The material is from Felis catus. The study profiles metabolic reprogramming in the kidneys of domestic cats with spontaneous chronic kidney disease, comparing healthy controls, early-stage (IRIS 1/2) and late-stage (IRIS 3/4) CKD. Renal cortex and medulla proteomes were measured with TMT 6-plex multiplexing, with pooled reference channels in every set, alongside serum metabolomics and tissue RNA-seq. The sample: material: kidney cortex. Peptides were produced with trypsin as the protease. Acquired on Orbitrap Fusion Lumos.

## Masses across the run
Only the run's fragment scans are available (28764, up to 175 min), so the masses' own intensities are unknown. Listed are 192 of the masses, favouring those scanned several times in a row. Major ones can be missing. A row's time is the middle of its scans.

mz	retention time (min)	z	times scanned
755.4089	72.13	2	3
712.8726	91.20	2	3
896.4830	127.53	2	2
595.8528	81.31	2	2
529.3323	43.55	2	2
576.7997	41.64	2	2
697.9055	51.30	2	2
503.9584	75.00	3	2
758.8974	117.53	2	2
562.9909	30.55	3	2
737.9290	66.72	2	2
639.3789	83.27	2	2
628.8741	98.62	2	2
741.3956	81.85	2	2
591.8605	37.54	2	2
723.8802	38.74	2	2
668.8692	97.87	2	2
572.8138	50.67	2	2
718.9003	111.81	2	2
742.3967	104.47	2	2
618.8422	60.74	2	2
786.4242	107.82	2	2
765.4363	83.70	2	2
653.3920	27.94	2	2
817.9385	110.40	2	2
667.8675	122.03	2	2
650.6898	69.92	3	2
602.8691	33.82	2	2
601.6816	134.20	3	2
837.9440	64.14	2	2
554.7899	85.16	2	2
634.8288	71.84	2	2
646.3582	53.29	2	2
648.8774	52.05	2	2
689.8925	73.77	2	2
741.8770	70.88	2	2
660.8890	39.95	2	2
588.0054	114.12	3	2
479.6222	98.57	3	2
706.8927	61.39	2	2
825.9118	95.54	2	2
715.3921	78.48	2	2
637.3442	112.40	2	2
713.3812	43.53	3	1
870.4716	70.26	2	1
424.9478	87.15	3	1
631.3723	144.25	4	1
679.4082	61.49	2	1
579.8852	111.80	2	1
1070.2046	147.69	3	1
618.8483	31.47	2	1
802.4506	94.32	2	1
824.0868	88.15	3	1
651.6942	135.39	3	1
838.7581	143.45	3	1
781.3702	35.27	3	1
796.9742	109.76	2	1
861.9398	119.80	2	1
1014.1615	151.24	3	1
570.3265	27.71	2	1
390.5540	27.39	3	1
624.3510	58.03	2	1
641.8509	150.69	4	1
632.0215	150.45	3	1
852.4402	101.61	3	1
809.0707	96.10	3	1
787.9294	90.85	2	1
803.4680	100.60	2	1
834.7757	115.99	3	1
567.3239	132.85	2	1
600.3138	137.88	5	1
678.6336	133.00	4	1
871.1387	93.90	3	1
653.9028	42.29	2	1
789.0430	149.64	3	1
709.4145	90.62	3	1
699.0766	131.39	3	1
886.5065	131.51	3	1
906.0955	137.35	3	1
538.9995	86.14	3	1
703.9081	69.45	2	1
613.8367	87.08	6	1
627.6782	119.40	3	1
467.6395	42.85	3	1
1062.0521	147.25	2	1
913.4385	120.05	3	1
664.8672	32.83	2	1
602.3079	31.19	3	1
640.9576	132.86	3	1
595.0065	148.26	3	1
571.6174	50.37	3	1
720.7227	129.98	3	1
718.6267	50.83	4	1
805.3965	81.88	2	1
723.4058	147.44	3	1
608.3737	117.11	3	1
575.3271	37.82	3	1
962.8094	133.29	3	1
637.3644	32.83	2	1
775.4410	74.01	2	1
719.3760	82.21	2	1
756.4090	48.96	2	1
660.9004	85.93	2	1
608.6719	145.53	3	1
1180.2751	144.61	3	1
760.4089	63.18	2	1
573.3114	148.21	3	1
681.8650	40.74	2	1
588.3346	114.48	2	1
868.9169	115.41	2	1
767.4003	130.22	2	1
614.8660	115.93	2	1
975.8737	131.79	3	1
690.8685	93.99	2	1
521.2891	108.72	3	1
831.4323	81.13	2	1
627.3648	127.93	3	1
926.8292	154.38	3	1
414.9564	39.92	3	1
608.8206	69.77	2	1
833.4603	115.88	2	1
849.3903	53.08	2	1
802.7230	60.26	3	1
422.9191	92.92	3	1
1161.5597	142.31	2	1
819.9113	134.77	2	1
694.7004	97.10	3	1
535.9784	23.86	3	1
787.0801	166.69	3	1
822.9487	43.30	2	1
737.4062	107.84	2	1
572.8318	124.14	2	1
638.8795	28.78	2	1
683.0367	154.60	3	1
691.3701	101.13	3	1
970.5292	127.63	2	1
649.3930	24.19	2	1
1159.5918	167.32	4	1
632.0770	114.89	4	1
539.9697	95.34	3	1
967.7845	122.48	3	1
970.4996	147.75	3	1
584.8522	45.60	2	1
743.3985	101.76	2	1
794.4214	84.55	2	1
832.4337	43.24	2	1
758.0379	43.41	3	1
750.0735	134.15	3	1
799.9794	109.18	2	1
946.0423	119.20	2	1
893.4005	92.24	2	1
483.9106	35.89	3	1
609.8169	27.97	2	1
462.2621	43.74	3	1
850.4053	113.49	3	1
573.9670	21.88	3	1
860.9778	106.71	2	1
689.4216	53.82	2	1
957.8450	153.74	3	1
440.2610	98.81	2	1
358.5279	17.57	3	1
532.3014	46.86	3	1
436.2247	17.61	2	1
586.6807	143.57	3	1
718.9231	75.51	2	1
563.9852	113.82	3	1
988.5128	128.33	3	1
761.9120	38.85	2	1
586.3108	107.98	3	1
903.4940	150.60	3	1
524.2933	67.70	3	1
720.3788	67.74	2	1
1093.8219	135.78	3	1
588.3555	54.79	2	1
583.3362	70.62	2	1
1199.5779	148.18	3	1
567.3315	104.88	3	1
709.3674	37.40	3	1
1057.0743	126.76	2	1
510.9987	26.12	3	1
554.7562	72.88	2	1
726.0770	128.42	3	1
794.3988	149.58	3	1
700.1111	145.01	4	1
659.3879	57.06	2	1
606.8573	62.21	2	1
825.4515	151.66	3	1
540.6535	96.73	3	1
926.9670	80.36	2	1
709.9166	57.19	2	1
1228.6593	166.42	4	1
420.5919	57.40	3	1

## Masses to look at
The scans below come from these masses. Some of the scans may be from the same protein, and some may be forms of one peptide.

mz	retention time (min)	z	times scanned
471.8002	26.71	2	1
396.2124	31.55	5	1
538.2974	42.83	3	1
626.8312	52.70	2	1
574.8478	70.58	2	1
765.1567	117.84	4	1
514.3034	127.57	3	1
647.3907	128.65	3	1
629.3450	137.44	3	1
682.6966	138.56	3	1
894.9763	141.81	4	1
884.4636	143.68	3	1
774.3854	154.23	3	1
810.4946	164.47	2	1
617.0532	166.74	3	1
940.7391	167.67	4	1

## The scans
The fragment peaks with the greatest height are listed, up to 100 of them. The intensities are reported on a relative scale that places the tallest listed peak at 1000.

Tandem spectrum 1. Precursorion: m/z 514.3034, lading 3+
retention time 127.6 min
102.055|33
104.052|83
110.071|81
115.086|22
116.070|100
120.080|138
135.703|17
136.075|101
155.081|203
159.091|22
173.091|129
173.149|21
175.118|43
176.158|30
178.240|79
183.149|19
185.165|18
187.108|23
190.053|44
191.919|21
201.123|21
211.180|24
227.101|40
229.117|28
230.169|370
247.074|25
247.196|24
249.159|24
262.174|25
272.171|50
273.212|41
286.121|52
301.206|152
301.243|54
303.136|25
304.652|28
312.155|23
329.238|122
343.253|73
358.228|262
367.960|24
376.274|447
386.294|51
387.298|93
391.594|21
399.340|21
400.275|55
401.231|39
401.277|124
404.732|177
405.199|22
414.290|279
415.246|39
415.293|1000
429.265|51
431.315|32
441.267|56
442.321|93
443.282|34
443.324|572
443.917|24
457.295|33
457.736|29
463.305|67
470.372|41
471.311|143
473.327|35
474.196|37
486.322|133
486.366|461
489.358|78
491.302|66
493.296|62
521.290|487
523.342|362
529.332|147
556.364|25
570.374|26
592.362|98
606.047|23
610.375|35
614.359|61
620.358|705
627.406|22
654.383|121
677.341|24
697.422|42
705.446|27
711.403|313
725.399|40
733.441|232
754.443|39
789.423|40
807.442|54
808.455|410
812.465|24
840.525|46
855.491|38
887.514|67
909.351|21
Candidate peptides:
1. [TMT6plex]-QYVIPGMFK[TMT6plex] (confidence 0.99)
Source protein: Iron-responsive element-binding protein 1 (ACO1, A0ABI7X6T6)
Identified fragments:
immonium M: 104.05
immonium F: 120.08
immonium Y: 136.08
tag ion: 230.17
y2^2: 262.17
int. PGM: 286.12
b1: 358.23
y1: 376.27
y5^2: 404.73
a2: 493.30
b2: 521.29
y2: 523.34
a3: 592.36
b3: 620.36
y3: 654.38
a4: 705.45
y4: 711.40
b4: 733.44
y5: 808.46
b6: 887.51

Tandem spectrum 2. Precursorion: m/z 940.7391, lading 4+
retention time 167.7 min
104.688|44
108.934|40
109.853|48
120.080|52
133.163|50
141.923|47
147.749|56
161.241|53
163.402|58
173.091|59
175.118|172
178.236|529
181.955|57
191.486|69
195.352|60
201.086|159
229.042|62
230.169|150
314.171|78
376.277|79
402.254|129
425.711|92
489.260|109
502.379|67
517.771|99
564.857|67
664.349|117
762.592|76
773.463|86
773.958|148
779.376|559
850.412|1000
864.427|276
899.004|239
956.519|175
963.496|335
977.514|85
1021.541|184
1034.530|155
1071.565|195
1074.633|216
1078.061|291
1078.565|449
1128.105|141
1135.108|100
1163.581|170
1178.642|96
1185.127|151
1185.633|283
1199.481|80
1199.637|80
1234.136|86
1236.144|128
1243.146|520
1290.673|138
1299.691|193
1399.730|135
Candidate peptides:
1. [TMT6plex]-TAFDDAIAELDTLNEDSYK[TMT6plex]DSTLIMQLLR (confidence 0.99)
Source protein: 14-3-3 domain-containing protein (YWHAG, A0ABI7WEA2)
Identified fragments:
immonium F: 120.08
int. AE-CO: 173.09
y1: 175.12
int. AE: 201.09
tag ion: 230.17
int. IAE: 314.17
b2: 402.25
b4: 664.35
y6: 773.46
y11^2: 773.96
b5: 779.38
b6: 850.41
y13^2: 899.00
y14^2: 956.52
b7: 963.50
b8: 1034.53
y9: 1074.63
y16^2: 1078.06
y16^2 isotope: 1078.57
b9: 1163.58
y18^2: 1185.13
y18^2 isotope: 1185.63
y19-NH3^2: 1234.14
y20-NH3^2: 1290.67

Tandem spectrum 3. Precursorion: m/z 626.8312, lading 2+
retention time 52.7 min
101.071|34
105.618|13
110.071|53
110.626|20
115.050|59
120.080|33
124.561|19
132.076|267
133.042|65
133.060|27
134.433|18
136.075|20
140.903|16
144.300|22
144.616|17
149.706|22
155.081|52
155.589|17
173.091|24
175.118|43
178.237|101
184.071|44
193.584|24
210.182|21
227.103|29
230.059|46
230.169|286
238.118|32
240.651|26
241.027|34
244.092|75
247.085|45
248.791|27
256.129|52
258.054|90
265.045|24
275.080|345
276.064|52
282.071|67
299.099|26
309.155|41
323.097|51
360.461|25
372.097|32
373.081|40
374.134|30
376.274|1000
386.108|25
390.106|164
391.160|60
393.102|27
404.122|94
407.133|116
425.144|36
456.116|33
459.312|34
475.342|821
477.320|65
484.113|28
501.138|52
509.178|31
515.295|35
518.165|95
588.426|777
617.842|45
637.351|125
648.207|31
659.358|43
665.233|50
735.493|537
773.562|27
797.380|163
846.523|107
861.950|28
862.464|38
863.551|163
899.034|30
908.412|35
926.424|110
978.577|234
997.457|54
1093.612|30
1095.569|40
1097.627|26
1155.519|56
Candidate peptides:
1. NC[Carbamidomethyl]DQFLVK[TMT6plex] (confidence 0.99)
Source protein: Iron-responsive element-binding protein 1 (ACO1, A0ABI7X6T6)
Identified fragments:
immonium Q: 101.07
immonium F: 120.08
immonium C(cam): 133.04
tag ion: 230.17
int. DQ: 244.09
a2: 247.09
b2-NH3: 258.05
b2: 275.08
int. C[Carbamidomethyl]D: 276.06
b3-H2O: 372.10
b3-NH3: 373.08
y1: 376.27
b3: 390.11
int. DQF: 391.16
int. C[Carbamidomethyl]DQ: 404.12
y2: 475.34
b4-NH3: 501.14
b4: 518.17
y3: 588.43
b5-NH3: 648.21
b5: 665.23
y4: 735.49
y5-NH3: 846.52
y5: 863.55
y6: 978.58

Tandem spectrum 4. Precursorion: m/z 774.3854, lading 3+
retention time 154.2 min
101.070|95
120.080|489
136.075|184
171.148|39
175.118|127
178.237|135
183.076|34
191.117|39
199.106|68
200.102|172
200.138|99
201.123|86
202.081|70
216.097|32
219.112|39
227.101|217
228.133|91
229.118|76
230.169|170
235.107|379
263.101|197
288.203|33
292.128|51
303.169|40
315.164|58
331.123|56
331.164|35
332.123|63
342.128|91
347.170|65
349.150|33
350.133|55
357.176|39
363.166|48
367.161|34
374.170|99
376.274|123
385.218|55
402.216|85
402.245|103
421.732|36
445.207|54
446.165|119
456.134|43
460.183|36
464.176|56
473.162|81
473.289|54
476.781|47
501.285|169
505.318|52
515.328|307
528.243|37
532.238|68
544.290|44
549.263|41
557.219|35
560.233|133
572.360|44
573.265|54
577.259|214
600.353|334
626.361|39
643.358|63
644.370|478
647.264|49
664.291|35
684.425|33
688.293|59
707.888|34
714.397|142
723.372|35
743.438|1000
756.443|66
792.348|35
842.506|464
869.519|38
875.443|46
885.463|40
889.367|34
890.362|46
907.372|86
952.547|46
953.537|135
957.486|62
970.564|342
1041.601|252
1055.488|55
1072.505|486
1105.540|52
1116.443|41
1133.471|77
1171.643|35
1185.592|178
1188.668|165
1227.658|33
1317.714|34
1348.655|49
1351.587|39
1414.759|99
Candidate peptides:
1. DFSNLSQDPEFAQVVELNLR (confidence 0.99)
Source protein: Iron-responsive element-binding protein 1 (ACO1, A0ABI7X6T6)
Identified fragments:
immonium Q: 101.07
immonium F: 120.08
y1: 175.12
int. FA-CO: 191.12
int. PE-CO: 199.11
int. AQ: 200.10
int. NL-CO: 200.14
int. LS: 201.12
int. SN: 202.08
int. SQ: 216.10
int. FA: 219.11
int. PE: 227.10
int. NL: 228.13
int. VE: 229.12
a2: 235.11
b2: 263.10
y2: 288.20
int. SNL: 315.16
int. SQD: 331.12
b3-H2O: 332.12
int. DPE: 342.13
int. FAQ: 347.17
int. FSN: 349.15
b3: 350.13
int. ELN: 357.18
int. PEF: 374.17
y3-NH3: 385.22
y3: 402.25
int. PEFA: 445.21
b4-H2O: 446.17
b4: 464.18
y8-H2O^2: 476.78
y4: 515.33
a5: 549.26
b5-NH3: 560.23
int. PEFAQ: 573.27
b5: 577.26
y5-H2O: 626.36
y5: 644.37
b6-NH3: 647.26
b6: 664.29
y12^2: 707.89
y6: 743.44
b7: 792.35
y7: 842.51
b8-H2O: 889.37
b8: 907.37
y8-H2O: 952.55
y8-NH3: 953.54
y8: 970.56
y9: 1041.60
b10-NH3: 1116.44
b10: 1133.47
y10-NH3: 1171.64
y10: 1188.67
y11: 1317.71
y12: 1414.76

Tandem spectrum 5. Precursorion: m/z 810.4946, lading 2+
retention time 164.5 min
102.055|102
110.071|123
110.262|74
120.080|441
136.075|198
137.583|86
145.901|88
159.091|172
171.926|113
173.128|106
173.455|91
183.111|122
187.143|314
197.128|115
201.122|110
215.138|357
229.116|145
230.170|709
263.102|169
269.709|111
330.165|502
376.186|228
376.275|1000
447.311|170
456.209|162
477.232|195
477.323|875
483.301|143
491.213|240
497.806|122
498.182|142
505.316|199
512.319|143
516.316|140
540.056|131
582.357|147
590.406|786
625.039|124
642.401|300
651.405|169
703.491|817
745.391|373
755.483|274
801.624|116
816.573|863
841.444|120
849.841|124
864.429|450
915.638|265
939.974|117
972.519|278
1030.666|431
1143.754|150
Candidate peptides:
1. TLDFIDVLLLTK[TMT6plex] (confidence 0.99)
Source protein: Cytochrome P450 family 4 subfamily F member 3 (CYP4F3, A0ABI8AG90)
Identified fragments:
immonium F: 120.08
a2: 187.14
b2-H2O: 197.13
int. LD-CO: 201.12
b2: 215.14
int. LD: 229.12
tag ion: 230.17
int. DF: 263.10
b3: 330.17
int. LDF: 376.19
y1: 376.28
b4: 477.23
y2: 477.32
int. DFID: 491.21
y3: 590.41
y4: 703.49
y5: 816.57
y6: 915.64
y7: 1030.67
y8: 1143.75

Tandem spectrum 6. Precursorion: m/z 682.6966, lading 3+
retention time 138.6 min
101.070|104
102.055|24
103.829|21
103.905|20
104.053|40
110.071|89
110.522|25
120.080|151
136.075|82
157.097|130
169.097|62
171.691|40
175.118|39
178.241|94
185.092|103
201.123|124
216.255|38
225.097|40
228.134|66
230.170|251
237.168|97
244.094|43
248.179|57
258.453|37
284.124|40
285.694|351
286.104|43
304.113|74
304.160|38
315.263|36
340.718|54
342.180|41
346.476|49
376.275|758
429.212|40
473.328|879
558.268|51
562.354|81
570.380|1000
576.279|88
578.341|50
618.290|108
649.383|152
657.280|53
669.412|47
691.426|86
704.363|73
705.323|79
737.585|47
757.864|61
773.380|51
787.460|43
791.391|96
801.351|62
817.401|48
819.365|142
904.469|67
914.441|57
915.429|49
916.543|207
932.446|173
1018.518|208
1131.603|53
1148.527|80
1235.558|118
Candidate peptides:
1. SPPFFENLTSDIQPPK[TMT6plex] (confidence 0.99)
Source protein: Iron-responsive element-binding protein 1 (ACO1, A0ABI7X6T6)
Identified fragments:
immonium Q: 101.07
immonium E: 102.06
immonium F: 120.08
a2: 157.10
b2: 185.09
int. NL: 228.13
tag ion: 230.17
y2^2: 237.17
int. EN: 244.09
y3^2: 285.69
int. TSD-H2O: 286.10
int. TSD: 304.11
int. PPF: 342.18
y1: 376.28
b4: 429.21
y2: 473.33
b5-H2O: 558.27
y3: 570.38
b5: 576.28
int. PPFFE: 618.29
b6: 705.32
b7-H2O: 801.35
b7: 819.37
b8-H2O: 914.44
b8-NH3: 915.43
b8: 932.45
b11: 1235.56

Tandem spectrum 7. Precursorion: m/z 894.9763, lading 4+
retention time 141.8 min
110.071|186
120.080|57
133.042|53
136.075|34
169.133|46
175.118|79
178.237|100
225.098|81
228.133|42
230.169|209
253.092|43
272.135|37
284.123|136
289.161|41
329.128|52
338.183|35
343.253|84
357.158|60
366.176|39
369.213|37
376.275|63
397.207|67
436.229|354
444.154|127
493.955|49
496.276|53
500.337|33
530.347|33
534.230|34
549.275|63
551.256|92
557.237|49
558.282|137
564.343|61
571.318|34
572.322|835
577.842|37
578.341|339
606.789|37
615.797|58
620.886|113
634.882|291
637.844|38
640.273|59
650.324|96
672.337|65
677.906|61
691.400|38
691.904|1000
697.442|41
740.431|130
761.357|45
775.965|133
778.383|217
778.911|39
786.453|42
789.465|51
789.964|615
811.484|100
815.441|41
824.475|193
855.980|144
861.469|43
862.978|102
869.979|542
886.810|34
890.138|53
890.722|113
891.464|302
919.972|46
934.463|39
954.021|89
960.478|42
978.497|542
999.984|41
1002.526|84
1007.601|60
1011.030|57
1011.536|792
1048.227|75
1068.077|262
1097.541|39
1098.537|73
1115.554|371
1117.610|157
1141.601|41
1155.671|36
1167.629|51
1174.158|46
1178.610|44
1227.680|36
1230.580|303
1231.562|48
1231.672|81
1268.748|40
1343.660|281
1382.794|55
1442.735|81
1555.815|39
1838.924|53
Candidate peptides:
1. [TMT6plex]-LGGDPEK[TMT6plex]INPVC[Carbamidomethyl]PADLVIDHSIQVDFNR (confidence 0.99)
Source protein: Iron-responsive element-binding protein 1 (ACO1, A0ABI7X6T6)
Identified fragments:
immonium H: 110.07
immonium F: 120.08
immonium C(cam): 133.04
y1: 175.12
int. HS: 225.10
int. IN: 228.13
tag ion: 230.17
int. DH: 253.09
y2-NH3: 272.14
int. PAD: 284.12
y2: 289.16
int. C[Carbamidomethyl]PA: 329.13
int. HSI: 338.18
b1: 343.25
int. PVC[Carbamidomethyl]: 357.16
int. IDH: 366.18
int. PADL: 397.21
y3: 436.23
int. C[Carbamidomethyl]PAD: 444.15
int. PADLV: 496.28
y4-NH3: 534.23
y9-H2O^2: 549.28
y4: 551.26
y9^2: 558.28
b4: 572.32
b7^2: 578.34
y10-H2O^2: 606.79
y10^2: 615.80
b8^2: 634.88
int. PVC[Carbamidomethyl]PAD: 640.27
y5: 650.32
y11^2: 672.34
b9^2: 691.90
int. PEK[TMT6plex]I: 697.44
b10^2: 740.43
y6-NH3: 761.36
y6: 778.38
b11^2: 789.96
int. PEK[TMT6plex]IN: 811.48
b12-NH3^2: 861.47
b12^2: 869.98
precursor-NH3^4: 890.72
y7: 891.46
y16^2: 919.97
b14^2: 954.02
y8-H2O: 960.48
y8: 978.50
y17^2: 999.98
y24^3: 1002.53
b15^2: 1011.54
b16^2: 1068.08
y9-H2O: 1097.54
y9-NH3: 1098.54
y9: 1115.55
b17^2: 1117.61
b7: 1155.67
b18^2: 1174.16
y10: 1230.58
b19^2: 1231.67
b8: 1268.75
y11: 1343.66
b9: 1382.79
y12: 1442.74
y13: 1555.82
y16: 1838.92

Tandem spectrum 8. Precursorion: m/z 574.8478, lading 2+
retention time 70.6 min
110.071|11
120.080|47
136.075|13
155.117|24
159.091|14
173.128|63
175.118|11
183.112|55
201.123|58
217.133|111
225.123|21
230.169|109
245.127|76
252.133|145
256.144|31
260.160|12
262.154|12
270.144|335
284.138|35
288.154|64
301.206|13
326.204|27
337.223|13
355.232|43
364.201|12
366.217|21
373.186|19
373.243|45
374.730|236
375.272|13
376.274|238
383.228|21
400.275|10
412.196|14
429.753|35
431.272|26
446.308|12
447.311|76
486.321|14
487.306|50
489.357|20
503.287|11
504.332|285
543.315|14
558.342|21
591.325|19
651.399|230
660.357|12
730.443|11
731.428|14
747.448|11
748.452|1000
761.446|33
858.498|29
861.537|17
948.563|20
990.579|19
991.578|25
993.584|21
Candidate peptides:
1. LSSLPFQK[TMT6plex] (confidence 0.99)
Source protein: NTF2-related export protein (NUTF2, A0ABI7W8F0)
Identified fragments:
immonium F: 120.08
a2: 173.13
b2-H2O: 183.11
b2: 201.12
int. PF-CO: 217.13
tag ion: 230.17
int. PF: 245.13
a3: 260.16
b3-H2O: 270.14
b3: 288.15
y4-NH3^2: 366.22
int. PFQ: 373.19
y4^2: 374.73
y1: 376.27
b4-H2O: 383.23
y5^2: 431.27
y2-H2O: 486.32
y2-NH3: 487.31
y2: 504.33
y3: 651.40
y4-H2O: 730.44
y4-NH3: 731.43
y4: 748.45
y5: 861.54
y6: 948.56

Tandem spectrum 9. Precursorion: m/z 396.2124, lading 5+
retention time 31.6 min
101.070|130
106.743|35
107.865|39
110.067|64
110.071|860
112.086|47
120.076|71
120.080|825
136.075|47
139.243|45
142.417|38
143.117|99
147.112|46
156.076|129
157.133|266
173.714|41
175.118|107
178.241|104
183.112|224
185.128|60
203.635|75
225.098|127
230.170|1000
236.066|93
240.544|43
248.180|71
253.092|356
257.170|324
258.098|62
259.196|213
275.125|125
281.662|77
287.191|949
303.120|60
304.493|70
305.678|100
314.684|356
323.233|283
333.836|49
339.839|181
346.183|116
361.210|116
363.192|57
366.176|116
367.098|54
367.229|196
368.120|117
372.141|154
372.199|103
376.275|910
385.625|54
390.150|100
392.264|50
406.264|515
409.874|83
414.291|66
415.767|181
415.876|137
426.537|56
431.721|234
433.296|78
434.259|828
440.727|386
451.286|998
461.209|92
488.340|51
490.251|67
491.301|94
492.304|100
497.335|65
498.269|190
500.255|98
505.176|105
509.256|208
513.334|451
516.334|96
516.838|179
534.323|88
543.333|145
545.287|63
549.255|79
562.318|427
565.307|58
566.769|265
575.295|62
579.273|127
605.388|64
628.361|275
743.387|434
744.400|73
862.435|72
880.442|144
Candidate peptides:
1. [TMT6plex]-GFQVALDHHN[Deamidated]DHK[TMT6plex] (confidence 0.99)
Source protein: Iron-responsive element-binding protein 1 (ACO1, A0ABI7X6T6)
Identified fragments:
immonium Q: 101.07
immonium H: 110.07
immonium F: 120.08
int. AL-CO: 157.13
int. AL: 185.13
int. DH-CO: 225.10
tag ion: 230.17
int. DH: 253.09
y2^2: 257.17
a1: 259.20
int. HH: 275.13
b1: 287.19
y3-H2O^2: 305.68
y3^2: 314.68
y6^3: 339.84
y4-H2O^2: 363.19
int. LDH: 366.18
int. HN[Deamidated]D: 368.12
y4^2: 372.20
y1: 376.28
int. DHH: 390.15
a2: 406.26
y8^3: 415.88
y5-H2O^2: 431.72
b2: 434.26
y5^2: 440.73
y6-H2O^2: 500.26
int. DHHN[Deamidated]: 505.18
y6^2: 509.26
y2: 513.33
a3: 534.32
b3-NH3: 545.29
b3: 562.32
y7^2: 566.77
y3: 628.36
y4: 743.39
y5-H2O: 862.44
y5: 880.44

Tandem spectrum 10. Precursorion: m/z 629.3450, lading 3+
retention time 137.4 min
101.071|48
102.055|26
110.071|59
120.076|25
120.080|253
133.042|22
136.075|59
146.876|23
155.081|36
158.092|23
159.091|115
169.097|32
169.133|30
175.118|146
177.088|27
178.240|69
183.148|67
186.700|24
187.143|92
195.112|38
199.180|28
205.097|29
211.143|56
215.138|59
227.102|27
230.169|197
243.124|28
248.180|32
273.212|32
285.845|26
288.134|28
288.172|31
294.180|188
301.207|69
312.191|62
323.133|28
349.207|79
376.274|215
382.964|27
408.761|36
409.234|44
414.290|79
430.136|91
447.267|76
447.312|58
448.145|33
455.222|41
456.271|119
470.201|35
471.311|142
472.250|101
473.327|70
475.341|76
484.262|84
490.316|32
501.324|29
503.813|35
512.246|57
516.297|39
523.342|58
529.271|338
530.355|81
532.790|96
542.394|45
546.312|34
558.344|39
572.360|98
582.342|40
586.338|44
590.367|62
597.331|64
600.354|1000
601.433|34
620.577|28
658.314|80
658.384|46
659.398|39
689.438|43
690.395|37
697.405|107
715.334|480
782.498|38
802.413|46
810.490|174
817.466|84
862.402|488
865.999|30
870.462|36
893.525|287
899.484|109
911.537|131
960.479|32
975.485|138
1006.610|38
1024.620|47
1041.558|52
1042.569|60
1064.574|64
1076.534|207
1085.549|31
Candidate peptides:
1. [TMT6plex]-ALGEPITLFGEGPAER (confidence 0.99)
Source protein: Pre-mRNA splicing tri-snRNP complex factor PRPF4 (PRPF4, A0ABI7XRI9)
Identified fragments:
immonium E: 102.06
immonium F: 120.08
int. GP: 155.08
y1-NH3: 158.09
int. PA: 169.10
y1: 175.12
int. PI-CO: 183.15
int. IT-CO: 187.14
int. FG: 205.10
int. PI: 211.14
int. IT: 215.14
int. EP: 227.10
tag ion: 230.17
a1: 273.21
int. PIT-H2O: 294.18
b1: 301.21
int. PIT: 312.19
b2: 414.29
y4-NH3: 455.22
b3: 471.31
y4: 472.25
y5-NH3: 512.25
y5: 529.27
a4: 572.36
b4-H2O: 582.34
b4: 600.35
y6: 658.31
b5: 697.41
y7: 715.33
a6: 782.50
b6: 810.49
y8: 862.40
b7-H2O: 893.53
b7: 911.54
y9: 975.49
b8-H2O: 1006.61
b8: 1024.62
y10: 1076.53

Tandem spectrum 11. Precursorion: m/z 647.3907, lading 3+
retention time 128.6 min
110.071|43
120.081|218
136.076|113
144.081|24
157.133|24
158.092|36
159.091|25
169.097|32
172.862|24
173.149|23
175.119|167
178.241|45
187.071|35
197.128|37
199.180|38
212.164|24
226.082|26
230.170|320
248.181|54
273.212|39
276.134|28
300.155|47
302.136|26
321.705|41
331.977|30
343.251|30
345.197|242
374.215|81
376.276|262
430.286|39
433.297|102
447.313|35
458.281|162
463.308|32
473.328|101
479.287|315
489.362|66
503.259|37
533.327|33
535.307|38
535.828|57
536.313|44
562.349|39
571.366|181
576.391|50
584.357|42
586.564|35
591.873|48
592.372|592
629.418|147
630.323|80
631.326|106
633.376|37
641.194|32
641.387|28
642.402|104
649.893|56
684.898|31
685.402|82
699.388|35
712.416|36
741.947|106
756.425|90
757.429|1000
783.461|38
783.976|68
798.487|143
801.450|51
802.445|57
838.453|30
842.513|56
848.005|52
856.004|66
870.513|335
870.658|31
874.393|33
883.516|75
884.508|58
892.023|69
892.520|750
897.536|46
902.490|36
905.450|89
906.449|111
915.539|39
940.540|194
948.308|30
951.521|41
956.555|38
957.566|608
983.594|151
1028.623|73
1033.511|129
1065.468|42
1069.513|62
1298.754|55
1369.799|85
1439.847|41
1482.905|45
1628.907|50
Candidate peptides:
1. [TMT6plex]-DILADLIPK[TMT6plex]EQAR (confidence 0.99)
Source protein: Citrate synthase (CS, A0ABI7ZYG6)
Identified fragments:
y1-NH3: 158.09
y1: 175.12
int. AD: 187.07
tag ion: 230.17
int. LAD: 300.16
b1: 345.20
y3: 374.22
a2: 430.29
b2: 458.28
y6^2: 479.29
y4: 503.26
y7^2: 535.83
b3: 571.37
int. PK[TMT6plex]E: 584.36
y8^2: 592.37
precursor-H2O^3: 641.39
b4: 642.40
y10^2: 685.40
int. PK[TMT6plex]EQ: 712.42
y11^2: 741.95
b5: 757.43
int. PK[TMT6plex]EQA: 783.46
b10^2: 783.98
y12^2: 798.49
a6: 842.51
b11^2: 848.01
b6: 870.51
y6-NH3: 940.54
y6: 957.57
b7: 983.59
y9: 1298.75
y10: 1369.80

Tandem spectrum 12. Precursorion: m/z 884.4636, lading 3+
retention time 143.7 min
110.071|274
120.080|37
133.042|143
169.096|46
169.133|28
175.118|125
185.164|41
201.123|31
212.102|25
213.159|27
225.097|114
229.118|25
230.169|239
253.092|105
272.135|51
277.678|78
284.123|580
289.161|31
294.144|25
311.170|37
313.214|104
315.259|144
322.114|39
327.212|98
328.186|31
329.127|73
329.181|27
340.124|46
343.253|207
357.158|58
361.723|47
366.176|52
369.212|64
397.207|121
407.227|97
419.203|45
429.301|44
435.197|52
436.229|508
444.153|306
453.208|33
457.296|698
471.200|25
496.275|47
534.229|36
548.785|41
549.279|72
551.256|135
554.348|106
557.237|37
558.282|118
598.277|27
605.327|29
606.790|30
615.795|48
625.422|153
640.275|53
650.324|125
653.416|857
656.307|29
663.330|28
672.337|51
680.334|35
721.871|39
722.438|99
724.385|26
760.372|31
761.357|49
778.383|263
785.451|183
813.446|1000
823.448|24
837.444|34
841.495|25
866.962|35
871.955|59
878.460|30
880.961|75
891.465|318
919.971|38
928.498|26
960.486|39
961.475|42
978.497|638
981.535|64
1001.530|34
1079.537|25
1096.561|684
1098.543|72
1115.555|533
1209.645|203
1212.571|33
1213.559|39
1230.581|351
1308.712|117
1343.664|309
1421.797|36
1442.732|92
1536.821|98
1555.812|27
Against scan 7, the neutral mass is about 925.51 Da lighter. Recurring here: that scan's y9^2, y10, y10^2, y11, y11^2, y12, y13 and y16^2. Moved by the same mass: that scan's b9 to 457.30 (b2 here).
Candidate peptides:
1. [TMT6plex]-INPVC[Carbamidomethyl]PADLVIDHSIQVDFNR (confidence 0.99)
Source protein: Iron-responsive element-binding protein 1 (ACO1, A0ABI7X6T6)
Identified fragments:
immonium H: 110.07
immonium F: 120.08
immonium C(cam): 133.04
int. PA: 169.10
y1: 175.12
int. LV-CO: 185.16
int. SI: 201.12
int. NP: 212.10
int. LV: 213.16
int. HS: 225.10
int. DL: 229.12
tag ion: 230.17
int. DH: 253.09
y2-NH3: 272.14
int. PAD: 284.12
y2: 289.16
int. NPV: 311.17
a1: 315.26
int. DHS-H2O: 322.11
int. DLV: 328.19
int. C[Carbamidomethyl]PA: 329.13
int. SIQ: 329.18
int. DHS: 340.12
b1: 343.25
int. PVC[Carbamidomethyl]: 357.16
int. IDH: 366.18
int. PADL: 397.21
y3-NH3: 419.20
a2: 429.30
y3: 436.23
int. C[Carbamidomethyl]PAD: 444.15
int. IDHS: 453.21
b2: 457.30
int. NPVC[Carbamidomethyl]: 471.20
int. PADLV: 496.28
y4-NH3: 534.23
y9-H2O^2: 549.28
y4: 551.26
b3: 554.35
y9^2: 558.28
y10-H2O^2: 606.79
y10^2: 615.80
a4: 625.42
int. PVC[Carbamidomethyl]PAD: 640.28
y5: 650.32
b4: 653.42
y11-H2O^2: 663.33
y11^2: 672.34
y12^2: 721.87
y6-H2O: 760.37
y6-NH3: 761.36
y6: 778.38
a5: 785.45
b5: 813.45
b13^2: 837.44
b14-H2O^2: 871.96
precursor-H2O^3: 878.46
b14^2: 880.96
y7: 891.47
y16^2: 919.97
b15-H2O^2: 928.50
y8-H2O: 960.49
y8-NH3: 961.48
y8: 978.50
b7: 981.54
b16^2: 1001.53
b8-NH3: 1079.54
b8: 1096.56
y9: 1115.56
b9: 1209.65
y10-H2O: 1212.57
y10-NH3: 1213.56
y10: 1230.58
b10: 1308.71
y11: 1343.66
b11: 1421.80
y12: 1442.73
b12: 1536.82
y13: 1555.81

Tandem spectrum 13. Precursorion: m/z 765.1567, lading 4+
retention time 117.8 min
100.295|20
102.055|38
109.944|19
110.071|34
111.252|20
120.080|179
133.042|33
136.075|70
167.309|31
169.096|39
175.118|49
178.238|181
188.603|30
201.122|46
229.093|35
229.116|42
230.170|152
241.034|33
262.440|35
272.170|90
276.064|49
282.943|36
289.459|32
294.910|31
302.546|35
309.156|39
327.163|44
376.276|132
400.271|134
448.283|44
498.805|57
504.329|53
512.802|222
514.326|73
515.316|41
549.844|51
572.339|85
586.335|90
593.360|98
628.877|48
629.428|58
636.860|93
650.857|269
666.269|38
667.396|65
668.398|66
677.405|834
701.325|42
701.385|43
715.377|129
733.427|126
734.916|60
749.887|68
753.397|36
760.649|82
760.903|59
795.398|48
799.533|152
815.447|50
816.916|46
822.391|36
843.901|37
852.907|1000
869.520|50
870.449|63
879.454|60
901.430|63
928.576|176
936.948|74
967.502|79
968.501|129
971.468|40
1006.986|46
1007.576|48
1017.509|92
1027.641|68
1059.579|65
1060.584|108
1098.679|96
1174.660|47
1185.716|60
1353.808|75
Candidate peptides:
1. [TMT6plex]-ERPGLIEFEEC[Carbamidomethyl]DPASAVEGIK[TMT6plex]PR (confidence 0.99)
Source protein: F-BAR domain only protein 2 (FCHO2, A0ABI7YJB6)
Identified fragments:
immonium E: 102.06
immonium F: 120.08
immonium C(cam): 133.04
int. PA: 169.10
y1: 175.12
int. VE-CO: 201.12
int. VE: 229.12
tag ion: 230.17
y2: 272.17
int. C[Carbamidomethyl]D: 276.06
int. PASA: 327.16
y5^2: 400.27
b6^2: 448.28
b7^2: 512.80
y7^2: 514.33
b2: 515.32
y8^2: 549.84
b8^2: 586.34
y9^2: 593.36
y10^2: 628.88
y3: 629.43
b9^2: 650.86
y11-H2O^2: 668.40
y11^2: 677.41
b10^2: 715.38
y12^2: 734.92
precursor-H2O^4: 760.65
precursor-NH3^4: 760.90
b11^2: 795.40
y5: 799.53
b12-H2O^2: 843.90
b12^2: 852.91
y14-H2O^2: 870.45
y14^2: 879.45
b13^2: 901.43
y6: 928.58
b14^2: 936.95
b15-H2O^2: 971.47
b16-H2O^2: 1006.99
b7-NH3: 1007.58
y16^2: 1017.51
y7: 1027.64
y8: 1098.68
y9: 1185.72
y11: 1353.81

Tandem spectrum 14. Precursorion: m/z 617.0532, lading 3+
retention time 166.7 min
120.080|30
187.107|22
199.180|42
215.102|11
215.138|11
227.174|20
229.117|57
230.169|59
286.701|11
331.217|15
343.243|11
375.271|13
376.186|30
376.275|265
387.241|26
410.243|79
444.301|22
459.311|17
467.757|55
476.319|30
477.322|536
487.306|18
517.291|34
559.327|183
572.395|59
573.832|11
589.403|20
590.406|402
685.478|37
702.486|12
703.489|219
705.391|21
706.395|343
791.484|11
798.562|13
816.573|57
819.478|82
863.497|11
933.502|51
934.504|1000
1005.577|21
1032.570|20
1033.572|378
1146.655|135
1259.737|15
Against scan 5, the neutral mass is about 229.16 Da heavier. The peaks in common include that scan's y1, y2, y3, y4 and y5. Moved by the same mass: scan 5's b2 to 444.30, b3 to 559.33, b4 to 706.40.
Candidate peptides:
1. [TMT6plex]-TLDFIDVLLLTK[TMT6plex] (confidence 0.99)
Source protein: Cytochrome P450 family 4 subfamily F member 3 (CYP4F3, A0ABI8AG90)
Identified fragments:
immonium F: 120.08
int. DV-CO: 187.11
int. LL-CO: 199.18
int. DV: 215.10
int. LT: 215.14
int. LL: 227.17
int. LD: 229.12
tag ion: 230.17
y3-H2O^2: 286.70
b1: 331.22
y4-H2O^2: 343.24
int. LDF: 376.19
y1: 376.28
b2: 444.30
y2-H2O: 459.31
y2: 477.32
b3: 559.33
y3-H2O: 572.40
y3: 590.41
y4-H2O: 685.48
y4: 703.49
b4: 706.40
a5: 791.48
y5-H2O: 798.56
y5: 816.57
b5: 819.48
b6: 934.50
a7: 1005.58
b7: 1033.57
b8: 1146.66
b9: 1259.74

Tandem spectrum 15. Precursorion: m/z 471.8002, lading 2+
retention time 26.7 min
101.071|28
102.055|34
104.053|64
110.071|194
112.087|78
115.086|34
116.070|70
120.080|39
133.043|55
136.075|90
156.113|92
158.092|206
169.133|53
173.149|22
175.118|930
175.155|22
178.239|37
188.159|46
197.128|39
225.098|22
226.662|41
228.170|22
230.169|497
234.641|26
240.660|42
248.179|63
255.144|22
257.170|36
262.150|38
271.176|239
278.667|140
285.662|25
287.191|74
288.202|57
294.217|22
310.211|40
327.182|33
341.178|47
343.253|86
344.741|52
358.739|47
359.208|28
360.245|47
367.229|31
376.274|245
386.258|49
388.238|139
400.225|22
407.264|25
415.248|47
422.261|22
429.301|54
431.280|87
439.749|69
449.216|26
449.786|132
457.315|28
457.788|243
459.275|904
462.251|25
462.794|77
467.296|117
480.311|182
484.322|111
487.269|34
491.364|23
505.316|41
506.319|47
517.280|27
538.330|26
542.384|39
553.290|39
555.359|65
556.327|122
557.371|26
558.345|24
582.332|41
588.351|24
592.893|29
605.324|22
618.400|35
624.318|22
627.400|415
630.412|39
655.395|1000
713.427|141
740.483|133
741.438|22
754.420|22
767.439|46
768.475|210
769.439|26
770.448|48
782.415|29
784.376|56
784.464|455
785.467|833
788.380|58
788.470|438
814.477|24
Candidate peptides:
1. [TMT6plex]-GTAPVLR (confidence 0.98)
Source protein: Sarcosine dehydrogenase (SARDH, A0ABI7VTS0)
Identified fragments:
immonium R-NH3: 112.09
y1-NH3: 158.09
y1: 175.12
tag ion: 230.17
y2-NH3: 271.18
b1: 287.19
y2: 288.20
int. PVL: 310.21
a2: 360.25
b2: 388.24
a3: 431.28
b3: 459.28
precursor-H2O^2: 462.79
y4-NH3: 467.30
y4: 484.32
y5-NH3: 538.33
y5: 555.36
b4: 556.33
a5: 627.40
b5: 655.40
a6: 740.48
b6: 768.48

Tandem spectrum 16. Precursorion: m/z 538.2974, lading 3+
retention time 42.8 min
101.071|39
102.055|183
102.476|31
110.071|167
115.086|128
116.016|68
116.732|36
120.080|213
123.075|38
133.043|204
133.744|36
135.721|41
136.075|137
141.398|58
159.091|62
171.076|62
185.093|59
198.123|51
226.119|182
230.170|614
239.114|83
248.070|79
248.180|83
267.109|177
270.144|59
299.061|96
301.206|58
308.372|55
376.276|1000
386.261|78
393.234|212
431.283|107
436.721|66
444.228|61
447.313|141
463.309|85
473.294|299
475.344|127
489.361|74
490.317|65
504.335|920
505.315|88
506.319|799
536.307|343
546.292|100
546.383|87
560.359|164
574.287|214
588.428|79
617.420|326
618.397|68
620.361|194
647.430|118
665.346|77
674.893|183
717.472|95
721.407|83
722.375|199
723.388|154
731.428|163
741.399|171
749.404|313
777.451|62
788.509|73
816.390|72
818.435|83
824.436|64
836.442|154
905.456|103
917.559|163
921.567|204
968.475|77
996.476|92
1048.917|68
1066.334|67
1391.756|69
Candidate peptides:
1. K[TMT6plex]DFESC[Carbamidomethyl]LGAK[TMT6plex] (confidence 0.95)
Source protein: Iron-responsive element-binding protein 1 (ACO1, A0ABI7X6T6)
Identified fragments:
immonium E: 102.06
immonium F: 120.08
immonium C(cam): 133.04
tag ion: 230.17
y1: 376.28
y2: 447.31
b2: 473.29
y3: 504.34
y4: 617.42
b3: 620.36
a4: 721.41
b4: 749.40
y5: 777.45
b5: 836.44
a6: 968.48
b6: 996.48

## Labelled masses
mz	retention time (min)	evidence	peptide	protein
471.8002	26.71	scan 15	[TMT6plex]-GTAPVLR	SARDH
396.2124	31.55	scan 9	[TMT6plex]-GFQVALDHHN[Deamidated]DHK[TMT6plex]	ACO1
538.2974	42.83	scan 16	K[TMT6plex]DFESC[Carbamidomethyl]LGAK[TMT6plex]	ACO1
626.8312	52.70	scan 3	NC[Carbamidomethyl]DQFLVK[TMT6plex]	ACO1
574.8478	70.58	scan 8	LSSLPFQK[TMT6plex]	NUTF2
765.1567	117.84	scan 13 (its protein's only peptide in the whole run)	[TMT6plex]-ERPGLIEFEEC[Carbamidomethyl]DPASAVEGIK[TMT6plex]PR	FCHO2 (rests on one peptide)
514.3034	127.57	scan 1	[TMT6plex]-QYVIPGMFK[TMT6plex]	ACO1
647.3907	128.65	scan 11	[TMT6plex]-DILADLIPK[TMT6plex]EQAR	Citrate synthase (A0ABI7ZYG6)
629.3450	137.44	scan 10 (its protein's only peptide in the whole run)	[TMT6plex]-ALGEPITLFGEGPAER	PRPF4 (rests on one peptide)
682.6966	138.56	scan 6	SPPFFENLTSDIQPPK[TMT6plex]	ACO1
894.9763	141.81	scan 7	[TMT6plex]-LGGDPEK[TMT6plex]INPVC[Carbamidomethyl]PADLVIDHSIQVDFNR	ACO1
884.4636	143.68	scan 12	[TMT6plex]-INPVC[Carbamidomethyl]PADLVIDHSIQVDFNR	ACO1
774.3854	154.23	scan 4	DFSNLSQDPEFAQVVELNLR	ACO1
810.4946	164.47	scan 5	TLDFIDVLLLTK[TMT6plex]	CYP4F3
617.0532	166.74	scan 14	[TMT6plex]-TLDFIDVLLLTK[TMT6plex]	CYP4F3
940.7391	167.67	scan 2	[TMT6plex]-TAFDDAIAELDTLNEDSYK[TMT6plex]DSTLIMQLLR	YWHAG

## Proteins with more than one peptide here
- Scans 1, 3, 4, 6, 7, 9, 12 and 16: 8 peptides of Iron-responsive element-binding protein 1 (ACO1, A0ABI7X6T6). These scans cover residues 49-56, 107-134, 345-364, 387-396, 401-413, 635-643 and 678-693 of its 922 residues.